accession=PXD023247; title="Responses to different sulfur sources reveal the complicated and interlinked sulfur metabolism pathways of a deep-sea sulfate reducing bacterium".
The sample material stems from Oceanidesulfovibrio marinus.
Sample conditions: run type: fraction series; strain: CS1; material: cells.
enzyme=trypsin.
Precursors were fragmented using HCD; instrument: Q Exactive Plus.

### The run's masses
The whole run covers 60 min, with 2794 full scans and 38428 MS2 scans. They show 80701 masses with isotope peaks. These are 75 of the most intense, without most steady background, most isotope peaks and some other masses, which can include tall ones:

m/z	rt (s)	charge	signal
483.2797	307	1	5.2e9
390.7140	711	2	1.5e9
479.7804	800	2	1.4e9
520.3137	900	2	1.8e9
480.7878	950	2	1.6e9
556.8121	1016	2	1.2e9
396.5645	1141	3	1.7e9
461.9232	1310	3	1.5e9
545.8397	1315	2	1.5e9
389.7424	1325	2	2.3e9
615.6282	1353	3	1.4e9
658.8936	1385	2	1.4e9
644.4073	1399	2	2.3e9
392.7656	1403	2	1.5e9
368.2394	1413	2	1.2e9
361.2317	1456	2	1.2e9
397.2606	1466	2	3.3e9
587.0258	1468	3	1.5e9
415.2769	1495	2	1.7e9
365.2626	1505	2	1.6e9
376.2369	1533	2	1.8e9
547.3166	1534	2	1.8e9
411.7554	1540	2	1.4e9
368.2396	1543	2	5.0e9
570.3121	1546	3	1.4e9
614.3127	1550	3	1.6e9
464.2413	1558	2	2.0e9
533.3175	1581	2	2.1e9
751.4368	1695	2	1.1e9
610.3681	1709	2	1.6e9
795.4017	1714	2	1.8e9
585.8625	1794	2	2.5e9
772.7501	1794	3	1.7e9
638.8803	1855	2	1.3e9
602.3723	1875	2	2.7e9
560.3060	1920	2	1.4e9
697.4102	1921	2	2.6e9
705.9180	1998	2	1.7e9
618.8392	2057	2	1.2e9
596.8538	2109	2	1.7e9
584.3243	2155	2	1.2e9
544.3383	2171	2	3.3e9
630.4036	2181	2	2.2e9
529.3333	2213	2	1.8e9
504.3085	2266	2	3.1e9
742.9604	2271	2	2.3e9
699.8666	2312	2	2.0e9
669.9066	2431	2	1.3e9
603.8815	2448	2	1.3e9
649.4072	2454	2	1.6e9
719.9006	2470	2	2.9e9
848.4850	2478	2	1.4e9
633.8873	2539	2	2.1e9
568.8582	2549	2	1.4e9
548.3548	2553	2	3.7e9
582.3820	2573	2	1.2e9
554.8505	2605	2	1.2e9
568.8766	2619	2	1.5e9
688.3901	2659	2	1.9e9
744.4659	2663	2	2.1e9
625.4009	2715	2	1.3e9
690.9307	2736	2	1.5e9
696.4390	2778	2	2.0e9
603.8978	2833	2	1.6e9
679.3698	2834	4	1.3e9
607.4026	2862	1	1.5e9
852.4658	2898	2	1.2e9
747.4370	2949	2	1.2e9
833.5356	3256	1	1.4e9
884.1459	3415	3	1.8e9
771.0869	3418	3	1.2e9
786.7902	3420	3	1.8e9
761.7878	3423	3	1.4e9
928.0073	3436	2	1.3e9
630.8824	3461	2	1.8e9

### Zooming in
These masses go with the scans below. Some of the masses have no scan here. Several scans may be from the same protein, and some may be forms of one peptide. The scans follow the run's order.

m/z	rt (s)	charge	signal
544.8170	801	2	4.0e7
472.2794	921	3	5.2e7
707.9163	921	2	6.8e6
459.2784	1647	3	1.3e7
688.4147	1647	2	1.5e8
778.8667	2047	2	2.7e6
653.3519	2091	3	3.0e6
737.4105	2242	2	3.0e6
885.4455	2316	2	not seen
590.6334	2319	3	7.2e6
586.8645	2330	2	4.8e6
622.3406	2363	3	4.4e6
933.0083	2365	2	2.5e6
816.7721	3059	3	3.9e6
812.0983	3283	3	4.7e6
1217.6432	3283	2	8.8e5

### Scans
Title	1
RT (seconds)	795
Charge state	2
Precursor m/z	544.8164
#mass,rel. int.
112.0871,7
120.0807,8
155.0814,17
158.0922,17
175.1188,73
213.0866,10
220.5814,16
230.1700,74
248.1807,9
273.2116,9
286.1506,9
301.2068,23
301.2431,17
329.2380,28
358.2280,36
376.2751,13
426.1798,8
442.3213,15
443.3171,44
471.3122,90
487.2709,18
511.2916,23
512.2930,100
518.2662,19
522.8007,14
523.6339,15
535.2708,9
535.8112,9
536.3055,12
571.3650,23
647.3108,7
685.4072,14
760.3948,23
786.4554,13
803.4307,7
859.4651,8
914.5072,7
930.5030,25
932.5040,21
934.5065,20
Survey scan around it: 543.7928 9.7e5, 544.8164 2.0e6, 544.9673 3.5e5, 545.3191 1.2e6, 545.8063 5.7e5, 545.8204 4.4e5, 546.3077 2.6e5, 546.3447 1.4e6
Fragment matches: {"175.12": "y1 +R", "518.27": "y4 +NTQ", "647.31": "y5 +E", "760.39": "y6 +I", "329.24": "b1 +[TMT6plex]-V", "442.32": "b2 +I", "571.37": "b3 +E", "685.41": "b4 +N", "786.46": "b5 +T", "914.51": "b6 +Q", "158.09": "y1-NH3", "286.15": "y2-NH3", "301.24": "a1", "535.81": "precursor-H2O++", "536.31": "precursor-NH3++", "112.09": "immonium R-NH3", "230.17": "cleaved tag"}
Top hit: [TMT6plex]-VIENTQR
Estimated probability: 99%
Runners-up: none in contention

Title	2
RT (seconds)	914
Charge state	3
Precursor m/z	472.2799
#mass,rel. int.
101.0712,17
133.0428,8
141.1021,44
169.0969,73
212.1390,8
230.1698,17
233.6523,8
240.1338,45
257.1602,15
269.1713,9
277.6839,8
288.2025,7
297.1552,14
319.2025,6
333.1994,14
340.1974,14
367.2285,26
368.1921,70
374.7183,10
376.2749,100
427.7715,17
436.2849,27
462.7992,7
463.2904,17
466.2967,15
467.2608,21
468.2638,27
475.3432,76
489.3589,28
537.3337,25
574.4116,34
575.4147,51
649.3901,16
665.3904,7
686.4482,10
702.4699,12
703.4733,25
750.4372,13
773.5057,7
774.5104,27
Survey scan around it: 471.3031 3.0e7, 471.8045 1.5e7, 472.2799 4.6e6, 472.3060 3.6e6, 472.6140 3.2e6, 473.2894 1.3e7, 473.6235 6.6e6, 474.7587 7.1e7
Fragment matches: {"376.27": "y1 +K[TMT6plex]", "489.36": "y2 +I", "649.39": "y3 +C[Carbamidomethyl]", "750.44": "y4 +T", "367.23": "b1 +[TMT6plex]-H", "466.30": "b2 +V", "233.65": "b2++", "537.33": "b3 +A", "269.17": "b3++", "665.39": "b4 +Q", "333.20": "b4++", "374.72": "b5-H2O++", "101.07": "immonium Q", "133.04": "immonium C(cam)", "230.17": "cleaved tag"}
Top hit: [TMT6plex]-HVAQTC[Carbamidomethyl]IK[TMT6plex]
Estimated probability: 99%
Runners-up: none in contention

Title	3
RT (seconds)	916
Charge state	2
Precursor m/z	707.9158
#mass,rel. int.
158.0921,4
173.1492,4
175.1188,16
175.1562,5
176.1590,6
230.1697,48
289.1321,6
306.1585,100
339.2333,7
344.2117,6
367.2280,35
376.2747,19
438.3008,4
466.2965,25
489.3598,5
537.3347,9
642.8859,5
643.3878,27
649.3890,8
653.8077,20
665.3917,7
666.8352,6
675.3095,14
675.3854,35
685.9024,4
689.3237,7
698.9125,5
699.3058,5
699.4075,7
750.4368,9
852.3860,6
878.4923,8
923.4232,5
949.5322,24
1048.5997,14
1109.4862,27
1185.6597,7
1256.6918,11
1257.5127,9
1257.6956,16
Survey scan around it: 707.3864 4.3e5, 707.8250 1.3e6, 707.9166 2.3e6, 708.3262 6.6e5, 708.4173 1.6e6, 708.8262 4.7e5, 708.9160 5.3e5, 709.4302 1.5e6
Same neutral mass as scan 2, at another charge and at about the same time. The peaks in common include that scan's b1, b2, b3, b4, y1, y2, y3 and y4.
Fragment matches: {"376.27": "y1 +K[TMT6plex]", "489.36": "y2 +I", "649.39": "y3 +C[Carbamidomethyl]", "750.44": "y4 +T", "878.49": "y5 +Q", "949.53": "y6 +A", "1048.60": "y7 +V", "367.23": "b1 +[TMT6plex]-H", "466.30": "b2 +V", "537.33": "b3 +A", "665.39": "b4 +Q", "339.23": "a1", "438.30": "a2", "698.91": "precursor-H2O++", "699.41": "precursor-NH3++", "230.17": "cleaved tag"}
Top hit: [TMT6plex]-HVAQTC[Carbamidomethyl]IK[TMT6plex]
Estimated probability: 99%
Runners-up: none in contention
Likely also present: [TMT6plex]-NC[Carbamidomethyl]NAYAADMR [z=2] - y1 175.12, y2 306.16, b4 689.32, b5 852.39, b6 923.42, b8 1109.49

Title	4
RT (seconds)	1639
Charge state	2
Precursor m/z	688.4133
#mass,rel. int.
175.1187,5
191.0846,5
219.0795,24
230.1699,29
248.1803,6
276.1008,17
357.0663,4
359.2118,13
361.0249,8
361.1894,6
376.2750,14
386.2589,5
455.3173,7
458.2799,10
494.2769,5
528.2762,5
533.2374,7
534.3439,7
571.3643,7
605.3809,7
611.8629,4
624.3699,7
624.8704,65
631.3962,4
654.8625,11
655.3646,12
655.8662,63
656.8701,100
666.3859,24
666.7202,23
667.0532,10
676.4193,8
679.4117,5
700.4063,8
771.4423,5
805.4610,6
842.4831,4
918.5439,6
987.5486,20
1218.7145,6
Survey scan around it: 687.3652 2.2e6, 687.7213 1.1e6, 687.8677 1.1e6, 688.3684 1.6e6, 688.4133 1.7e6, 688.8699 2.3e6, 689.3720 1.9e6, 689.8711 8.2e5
Fragment matches: {"376.28": "y1 +K[TMT6plex]", "534.34": "y3 +GT", "605.38": "y4 +A", "676.42": "y5 +A", "805.46": "y6 +E", "918.54": "y7 +L", "359.21": "b1 +[TMT6plex]-E", "458.28": "b2 +V", "571.36": "b3 +L", "700.41": "b4 +E", "771.44": "b5 +A", "842.48": "b6 +A", "679.41": "precursor-H2O++", "230.17": "cleaved tag"}
Top hit: [TMT6plex]-EVLEAAGTK[TMT6plex]
Estimated probability: 99%
Runners-up: none in contention

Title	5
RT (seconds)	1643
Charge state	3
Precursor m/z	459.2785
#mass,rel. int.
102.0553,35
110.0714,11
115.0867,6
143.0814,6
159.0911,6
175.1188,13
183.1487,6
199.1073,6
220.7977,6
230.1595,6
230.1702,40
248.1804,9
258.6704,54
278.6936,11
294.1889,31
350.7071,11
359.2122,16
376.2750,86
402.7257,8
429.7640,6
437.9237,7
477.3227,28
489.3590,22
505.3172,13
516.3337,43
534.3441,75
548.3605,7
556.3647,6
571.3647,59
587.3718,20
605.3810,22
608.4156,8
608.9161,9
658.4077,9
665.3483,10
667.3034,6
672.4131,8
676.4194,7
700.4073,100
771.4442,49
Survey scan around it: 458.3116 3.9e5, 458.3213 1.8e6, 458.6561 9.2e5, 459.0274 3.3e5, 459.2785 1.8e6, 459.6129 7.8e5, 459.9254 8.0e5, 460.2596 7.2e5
Same neutral mass as scan 4, at another charge and at about the same time. Shared peaks include that scan's b1, b3, b4, b5, y1, y3, y4 and y5.
Fragment matches: {"376.28": "y1 +K[TMT6plex]", "477.32": "y2 +T", "534.34": "y3 +G", "605.38": "y4 +A", "676.42": "y5 +A", "359.21": "b1 +[TMT6plex]-E", "571.36": "b3 +VL", "700.41": "b4 +E", "771.44": "b5 +A", "230.16": "y2-H2O++", "516.33": "y3-H2O", "258.67": "y3-H2O++", "587.37": "y4-H2O", "294.19": "y4-H2O++", "658.41": "y5-H2O", "672.41": "a4", "115.09": "int. AA-CO", "143.08": "int. AA", "102.06": "immonium E", "230.17": "cleaved tag"}
Top hit: [TMT6plex]-EVLEAAGTK[TMT6plex]
Estimated probability: 99%
Runners-up: none in contention

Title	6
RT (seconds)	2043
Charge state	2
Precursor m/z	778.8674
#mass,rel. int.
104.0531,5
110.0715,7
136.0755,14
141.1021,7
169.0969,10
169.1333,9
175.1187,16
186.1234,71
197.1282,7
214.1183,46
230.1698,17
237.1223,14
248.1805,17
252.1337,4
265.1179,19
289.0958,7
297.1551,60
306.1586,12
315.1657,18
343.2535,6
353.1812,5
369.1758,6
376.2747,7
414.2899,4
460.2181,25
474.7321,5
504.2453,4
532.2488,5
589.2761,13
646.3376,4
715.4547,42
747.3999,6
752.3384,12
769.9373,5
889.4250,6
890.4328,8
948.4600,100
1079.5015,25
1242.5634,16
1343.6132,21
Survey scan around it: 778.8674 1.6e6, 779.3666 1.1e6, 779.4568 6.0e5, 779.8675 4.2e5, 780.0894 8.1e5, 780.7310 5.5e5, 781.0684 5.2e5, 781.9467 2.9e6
Fragment matches: {"175.12": "y1 +R", "306.16": "y2 +M", "532.25": "y4 +PE", "589.28": "y5 +G", "752.34": "y6 +Y", "948.46": "y8 +PV", "474.73": "y8++", "1079.50": "y9 +M", "1242.56": "y10 +Y", "1343.61": "y11 +T", "214.12": "b2 +NV", "315.17": "b3 +T", "297.16": "b3-H2O", "460.22": "b4-H2O", "186.12": "a2", "169.13": "int. PV-CO", "197.13": "int. PV", "237.12": "int. TY-CO", "265.12": "int. TY", "104.05": "immonium M", "136.08": "immonium Y"}
Top hit: NVTYMPVYGPEMR
Estimated probability: 99%
Runners-up: none in contention

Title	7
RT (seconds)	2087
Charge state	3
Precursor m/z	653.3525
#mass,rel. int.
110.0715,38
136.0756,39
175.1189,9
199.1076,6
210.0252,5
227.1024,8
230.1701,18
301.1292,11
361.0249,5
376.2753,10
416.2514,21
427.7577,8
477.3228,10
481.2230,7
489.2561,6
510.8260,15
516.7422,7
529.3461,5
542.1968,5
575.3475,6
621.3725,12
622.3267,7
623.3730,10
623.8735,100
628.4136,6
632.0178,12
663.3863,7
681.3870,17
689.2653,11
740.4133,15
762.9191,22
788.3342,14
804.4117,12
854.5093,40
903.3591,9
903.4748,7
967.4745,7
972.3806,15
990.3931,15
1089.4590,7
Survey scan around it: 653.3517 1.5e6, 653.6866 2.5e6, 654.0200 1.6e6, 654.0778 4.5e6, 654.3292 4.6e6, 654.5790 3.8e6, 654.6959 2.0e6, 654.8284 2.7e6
Fragment matches: {"175.12": "y1 +R", "529.35": "y5", "628.41": "y6 +V", "854.51": "y8 +PE", "427.76": "y8++", "804.41": "b5", "967.47": "b6 +Y", "740.41": "b5-CH4SO", "903.47": "b6-CH4SO", "632.02": "precursor-CH4SO+++", "623.37": "int. PEVILA", "110.07": "immonium H", "136.08": "immonium Y", "230.17": "cleaved tag"}
Top hit: [TMT6plex]-AQM[Oxidation]LDYHPEVILAGR
Estimated probability: 90%
Runners-up: none in contention

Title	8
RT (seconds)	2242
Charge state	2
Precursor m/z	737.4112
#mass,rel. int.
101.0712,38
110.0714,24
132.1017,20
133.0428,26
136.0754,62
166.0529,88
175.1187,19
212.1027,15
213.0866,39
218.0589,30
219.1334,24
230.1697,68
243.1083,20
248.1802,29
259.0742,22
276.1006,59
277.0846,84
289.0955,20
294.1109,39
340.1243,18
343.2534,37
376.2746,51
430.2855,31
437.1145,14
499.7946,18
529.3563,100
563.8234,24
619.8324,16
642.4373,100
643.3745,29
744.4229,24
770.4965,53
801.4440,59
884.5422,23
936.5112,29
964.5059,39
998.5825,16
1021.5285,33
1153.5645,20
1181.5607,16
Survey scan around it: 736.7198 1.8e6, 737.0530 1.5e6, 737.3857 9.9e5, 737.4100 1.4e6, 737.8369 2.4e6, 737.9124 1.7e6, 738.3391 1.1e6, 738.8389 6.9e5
Fragment matches: {"132.10": "y1 +L", "219.13": "y2 +S", "430.29": "b2 +[TMT6plex]-SL", "529.36": "b3 +V", "642.44": "b4 +I", "770.50": "b5 +Q", "884.54": "b6 +N", "998.58": "b7 +N", "101.07": "immonium Q", "230.17": "cleaved tag"}
Top hit: [TMT6plex]-SLVIQNNQESL
Estimated probability: 98%
Runners-up: none in contention

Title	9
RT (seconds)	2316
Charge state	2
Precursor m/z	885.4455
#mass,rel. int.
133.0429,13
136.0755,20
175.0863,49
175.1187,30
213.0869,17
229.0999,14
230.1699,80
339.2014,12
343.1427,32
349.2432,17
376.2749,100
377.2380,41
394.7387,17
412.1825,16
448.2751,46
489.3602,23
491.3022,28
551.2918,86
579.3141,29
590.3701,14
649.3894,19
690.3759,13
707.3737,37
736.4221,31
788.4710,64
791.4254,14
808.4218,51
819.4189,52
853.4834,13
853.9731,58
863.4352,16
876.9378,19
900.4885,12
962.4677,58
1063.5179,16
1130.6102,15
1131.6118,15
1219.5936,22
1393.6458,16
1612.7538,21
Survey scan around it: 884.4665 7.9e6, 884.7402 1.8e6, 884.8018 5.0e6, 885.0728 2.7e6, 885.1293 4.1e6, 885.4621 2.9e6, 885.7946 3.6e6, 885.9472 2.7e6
Fragment matches: {"175.12": "y1 +R", "551.29": "y5", "962.47": "y10", "1063.52": "y11 +T", "1393.65": "y14 +AMQ", "377.24": "b1 +[TMT6plex]-F", "448.28": "b2 +A", "579.31": "b3 +M", "707.37": "b4 +Q", "808.42": "b5 +T", "1219.59": "b10", "349.24": "a1", "876.94": "precursor-NH3++", "412.18": "int. PGAAD", "230.17": "cleaved tag"}
Top hit: [TMT6plex]-FAMQTPGAADFAASR
Estimated probability: 99%
Runners-up: none in contention

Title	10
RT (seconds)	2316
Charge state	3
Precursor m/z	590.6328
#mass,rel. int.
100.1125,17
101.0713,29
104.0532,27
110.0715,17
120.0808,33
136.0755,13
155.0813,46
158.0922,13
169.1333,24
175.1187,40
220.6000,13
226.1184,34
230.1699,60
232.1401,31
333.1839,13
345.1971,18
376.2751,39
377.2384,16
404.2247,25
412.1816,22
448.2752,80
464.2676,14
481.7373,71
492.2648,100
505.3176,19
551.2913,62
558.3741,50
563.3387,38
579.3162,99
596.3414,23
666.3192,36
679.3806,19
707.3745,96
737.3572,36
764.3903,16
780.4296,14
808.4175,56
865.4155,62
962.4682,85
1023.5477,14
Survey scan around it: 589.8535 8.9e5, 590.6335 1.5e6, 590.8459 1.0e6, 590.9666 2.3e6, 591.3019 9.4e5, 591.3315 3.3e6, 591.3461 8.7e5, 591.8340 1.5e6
Same neutral mass as scan 9, at another charge and at about the same time. Recurring here: that scan's b1, b2, b3, b4, b5, y1, y5 and y10.
Fragment matches: {"175.12": "y1 +R", "333.18": "y3 +AS", "404.22": "y4 +A", "551.29": "y5 +F", "666.32": "y6 +D", "737.36": "y7 +A", "865.42": "y9 +GA", "962.47": "y10 +P", "481.74": "y10++", "377.24": "b1 +[TMT6plex]-F", "448.28": "b2 +A", "579.32": "b3 +M", "707.37": "b4 +Q", "808.42": "b5 +T", "158.09": "y1-NH3", "679.38": "a4", "780.43": "a5", "155.08": "int. PG", "226.12": "int. PGA", "412.18": "int. PGAAD", "101.07": "immonium Q", "104.05": "immonium M", "120.08": "immonium F", "230.17": "cleaved tag"}
Top hit: [TMT6plex]-FAMQTPGAADFAASR
Estimated probability: 99%
Runners-up: none in contention

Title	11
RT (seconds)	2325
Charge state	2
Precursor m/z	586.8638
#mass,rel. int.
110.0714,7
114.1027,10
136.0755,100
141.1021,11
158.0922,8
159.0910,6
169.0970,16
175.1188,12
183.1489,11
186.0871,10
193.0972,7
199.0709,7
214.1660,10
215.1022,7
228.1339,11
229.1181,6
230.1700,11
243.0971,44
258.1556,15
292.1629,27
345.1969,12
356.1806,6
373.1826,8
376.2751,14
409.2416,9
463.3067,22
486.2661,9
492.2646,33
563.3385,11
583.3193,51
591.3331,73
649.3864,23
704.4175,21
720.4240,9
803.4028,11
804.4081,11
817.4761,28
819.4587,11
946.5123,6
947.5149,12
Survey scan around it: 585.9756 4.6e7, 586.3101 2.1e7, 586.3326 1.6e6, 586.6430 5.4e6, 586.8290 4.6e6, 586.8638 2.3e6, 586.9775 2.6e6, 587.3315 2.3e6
Fragment matches: {"175.12": "y1 +R", "158.09": "y1-NH3", "230.17": "cleaved tag"}
Top hit: [TMT6plex]-EGVVAILSR
Estimated probability: 45%
Runners-up: none in contention

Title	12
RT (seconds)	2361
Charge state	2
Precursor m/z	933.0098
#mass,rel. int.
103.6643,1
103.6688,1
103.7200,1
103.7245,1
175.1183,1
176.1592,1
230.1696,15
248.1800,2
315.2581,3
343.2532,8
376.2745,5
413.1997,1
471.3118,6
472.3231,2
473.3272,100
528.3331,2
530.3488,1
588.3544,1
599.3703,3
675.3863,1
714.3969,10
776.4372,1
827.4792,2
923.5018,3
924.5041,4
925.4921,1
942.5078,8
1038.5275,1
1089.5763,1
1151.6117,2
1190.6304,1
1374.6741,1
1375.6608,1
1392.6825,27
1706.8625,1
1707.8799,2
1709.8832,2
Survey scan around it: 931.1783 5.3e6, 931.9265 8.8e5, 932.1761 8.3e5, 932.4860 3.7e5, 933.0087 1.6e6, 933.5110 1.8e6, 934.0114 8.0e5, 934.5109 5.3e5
Fragment matches: {"376.27": "y1 +K[TMT6plex]", "473.33": "y2 +P", "588.35": "y3 +D", "675.39": "y4 +S", "776.44": "y5 +T", "923.50": "y6 +F", "1038.53": "y7 +D", "1151.61": "y8 +I", "343.25": "b1 +[TMT6plex]-L", "471.31": "b2 +Q", "528.33": "b3 +G", "599.37": "b4 +A", "714.40": "b5 +D", "827.48": "b6 +I", "942.51": "b7 +D", "1089.58": "b8 +F", "1190.63": "b9 +T", "1392.68": "b11 +SD", "1374.67": "b11-H2O", "1375.66": "b11-NH3", "315.26": "a1", "230.17": "cleaved tag", "924.50": "y6 isotope"}
Top hit: [TMT6plex]-LQGADIDFTSDPK[TMT6plex]
Estimated probability: 99%
Runners-up: none in contention

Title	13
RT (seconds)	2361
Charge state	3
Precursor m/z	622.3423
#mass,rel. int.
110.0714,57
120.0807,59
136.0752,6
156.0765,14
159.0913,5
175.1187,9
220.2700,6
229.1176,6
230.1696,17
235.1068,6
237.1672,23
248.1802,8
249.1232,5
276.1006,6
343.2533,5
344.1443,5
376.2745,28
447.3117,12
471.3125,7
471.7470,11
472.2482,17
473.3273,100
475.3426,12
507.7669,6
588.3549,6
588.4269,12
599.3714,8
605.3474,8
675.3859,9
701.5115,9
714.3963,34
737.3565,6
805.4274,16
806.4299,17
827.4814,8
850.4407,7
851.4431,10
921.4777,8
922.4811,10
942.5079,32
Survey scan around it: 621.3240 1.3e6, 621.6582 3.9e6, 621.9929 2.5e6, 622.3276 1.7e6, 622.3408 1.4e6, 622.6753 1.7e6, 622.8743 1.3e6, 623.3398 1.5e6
Same neutral mass as scan 12, in a different charge state and at about the same time. The peaks in common include that scan's b4, b5, b6, b7, y1, y2, y3 and y4.
Fragment matches: {"376.27": "y1 +K[TMT6plex]", "473.33": "y2 +P", "237.17": "y2++", "588.35": "y3 +D", "675.39": "y4 +S", "343.25": "b1 +[TMT6plex]-L", "471.31": "b2 +Q", "599.37": "b4 +GA", "714.40": "b5 +D", "827.48": "b6 +I", "942.51": "b7 +D", "229.12": "int. DI", "249.12": "int. FT", "344.14": "int. DID", "120.08": "immonium F", "230.17": "cleaved tag"}
Top hit: [TMT6plex]-LQGADIDFTSDPK[TMT6plex]
Estimated probability: 99%
Runners-up: none in contention

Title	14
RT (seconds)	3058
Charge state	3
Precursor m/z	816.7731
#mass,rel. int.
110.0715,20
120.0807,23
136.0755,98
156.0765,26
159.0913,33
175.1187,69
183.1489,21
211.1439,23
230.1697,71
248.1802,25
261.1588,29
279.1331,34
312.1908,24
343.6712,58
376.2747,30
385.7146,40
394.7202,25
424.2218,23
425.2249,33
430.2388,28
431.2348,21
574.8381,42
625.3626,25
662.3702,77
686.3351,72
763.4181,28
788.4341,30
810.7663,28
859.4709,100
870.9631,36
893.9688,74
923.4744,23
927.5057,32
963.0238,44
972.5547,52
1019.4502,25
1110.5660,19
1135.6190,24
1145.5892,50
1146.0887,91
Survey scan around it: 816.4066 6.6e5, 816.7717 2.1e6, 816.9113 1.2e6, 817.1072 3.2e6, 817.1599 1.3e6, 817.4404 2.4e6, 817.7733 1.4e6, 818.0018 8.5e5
Fragment matches: {"175.12": "y1 +R", "923.47": "y8", "893.97": "y13++", "662.37": "b4", "574.84": "b6++ +K[TMT6plex]E", "625.36": "b7++ +T", "763.42": "b9++ +FE", "870.96": "b12++ +SAG", "927.51": "b13++ +L", "963.02": "b14++ +A", "810.77": "precursor-H2O+++", "120.08": "immonium F", "136.08": "immonium Y", "159.09": "immonium W", "230.17": "cleaved tag"}
Top hit: [TMT6plex]-GFLDK[TMT6plex]ETFESAGLAYWR
Estimated probability: 99%
Runners-up: none in contention

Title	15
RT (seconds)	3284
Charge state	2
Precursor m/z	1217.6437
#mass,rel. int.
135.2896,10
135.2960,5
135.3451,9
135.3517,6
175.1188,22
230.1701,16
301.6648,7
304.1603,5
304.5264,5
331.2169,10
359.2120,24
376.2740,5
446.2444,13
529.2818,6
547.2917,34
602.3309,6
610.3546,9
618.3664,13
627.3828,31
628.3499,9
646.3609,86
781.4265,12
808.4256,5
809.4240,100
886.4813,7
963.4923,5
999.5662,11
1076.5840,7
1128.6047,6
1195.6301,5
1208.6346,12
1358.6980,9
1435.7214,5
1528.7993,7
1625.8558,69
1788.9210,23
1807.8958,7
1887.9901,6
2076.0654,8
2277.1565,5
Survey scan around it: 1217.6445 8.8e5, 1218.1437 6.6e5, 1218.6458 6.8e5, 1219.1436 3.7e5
Fragment matches: {"175.12": "y1 +R", "304.16": "y2 +E", "627.38": "y5 +PLL", "886.48": "y7 +C[Carbamidomethyl]V", "999.57": "y8 +I", "1128.60": "y9 +E", "1358.70": "y11 +TE", "1528.80": "y13 +GL", "1625.86": "y14 +P", "1788.92": "y15 +Y", "1887.99": "y16 +V", "2076.07": "y18 +ST", "359.21": "b1 +[TMT6plex]-E", "446.24": "b2 +S", "547.29": "b3 +T", "646.36": "b4 +V", "809.42": "b5 +Y", "963.49": "b7 +PG", "1076.58": "b8 +L", "1435.72": "b11 +TEE", "1807.90": "b14 +IC[Carbamidomethyl]V", "610.35": "y5-NH3", "529.28": "b3-H2O", "628.35": "b4-H2O", "331.22": "a1", "618.37": "a4", "781.43": "a5", "1208.63": "precursor-H2O++", "230.17": "cleaved tag"}
Top hit: [TMT6plex]-ESTVYPGLTEEIC[Carbamidomethyl]VPLLER
Estimated probability: 99%
Runners-up: none in contention

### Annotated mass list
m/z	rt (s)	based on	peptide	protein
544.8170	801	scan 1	[TMT6plex]-VIENTQR	Nucleotide sugar dehydrogenase (A0A6P1ZHS2)
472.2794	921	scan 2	[TMT6plex]-HVAQTC[Carbamidomethyl]IK[TMT6plex]	Nucleotide sugar dehydrogenase (A0A6P1ZHS2)
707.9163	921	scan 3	[TMT6plex]-HVAQTC[Carbamidomethyl]IK[TMT6plex]	Nucleotide sugar dehydrogenase (A0A6P1ZHS2)
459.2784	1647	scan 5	[TMT6plex]-EVLEAAGTK[TMT6plex]	Nucleotide sugar dehydrogenase (A0A6P1ZHS2)
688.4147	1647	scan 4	[TMT6plex]-EVLEAAGTK[TMT6plex]	Nucleotide sugar dehydrogenase (A0A6P1ZHS2)
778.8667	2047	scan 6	NVTYMPVYGPEMR	2-oxoacid:ferredoxin oxidoreductase subunit gamma (A0A6P1ZJW5)
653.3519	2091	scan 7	[TMT6plex]-AQM[Oxidation]LDYHPEVILAGR	Nucleotide sugar dehydrogenase (A0A6P1ZHS2)
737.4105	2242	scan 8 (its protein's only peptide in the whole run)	[TMT6plex]-SLVIQNNQESL	Phenylacetate--CoA ligase family protein (A0ABX6NH95) (rests on one peptide)
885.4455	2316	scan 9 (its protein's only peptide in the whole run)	[TMT6plex]-FAMQTPGAADFAASR	Cytochrome d ubiquinol oxidase subunit II (A0ABX6NG06) (rests on one peptide)
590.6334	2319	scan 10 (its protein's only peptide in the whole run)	[TMT6plex]-FAMQTPGAADFAASR	Cytochrome d ubiquinol oxidase subunit II (A0ABX6NG06) (rests on one peptide)
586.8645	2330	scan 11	[TMT6plex]-EGVVAILSR (only a guess)	Spermidine synthase (A0ABX6NGE9), if the peptide is right
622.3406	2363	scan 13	[TMT6plex]-LQGADIDFTSDPK[TMT6plex]	Nucleotide sugar dehydrogenase (A0A6P1ZHS2)
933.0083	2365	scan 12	[TMT6plex]-LQGADIDFTSDPK[TMT6plex]	Nucleotide sugar dehydrogenase (A0A6P1ZHS2)
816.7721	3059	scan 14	[TMT6plex]-GFLDK[TMT6plex]ETFESAGLAYWR	Nucleotide sugar dehydrogenase (A0A6P1ZHS2)
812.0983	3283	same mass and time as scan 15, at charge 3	[TMT6plex]-ESTVYPGLTEEIC[Carbamidomethyl]VPLLER	Nucleotide sugar dehydrogenase (A0A6P1ZHS2)
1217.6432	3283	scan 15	[TMT6plex]-ESTVYPGLTEEIC[Carbamidomethyl]VPLLER	Nucleotide sugar dehydrogenase (A0A6P1ZHS2)

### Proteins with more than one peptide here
- Scans 1, 2, 3, 4, 5, 7, 12, 13, 14 and 15: 7 peptides of Nucleotide sugar dehydrogenase (DQK91_13895, A0A6P1ZHS2). These scans cover residues 65-77, 124-142, 214-220, 243-251, 278-292, 301-308 and 421-437 of its 438 residues.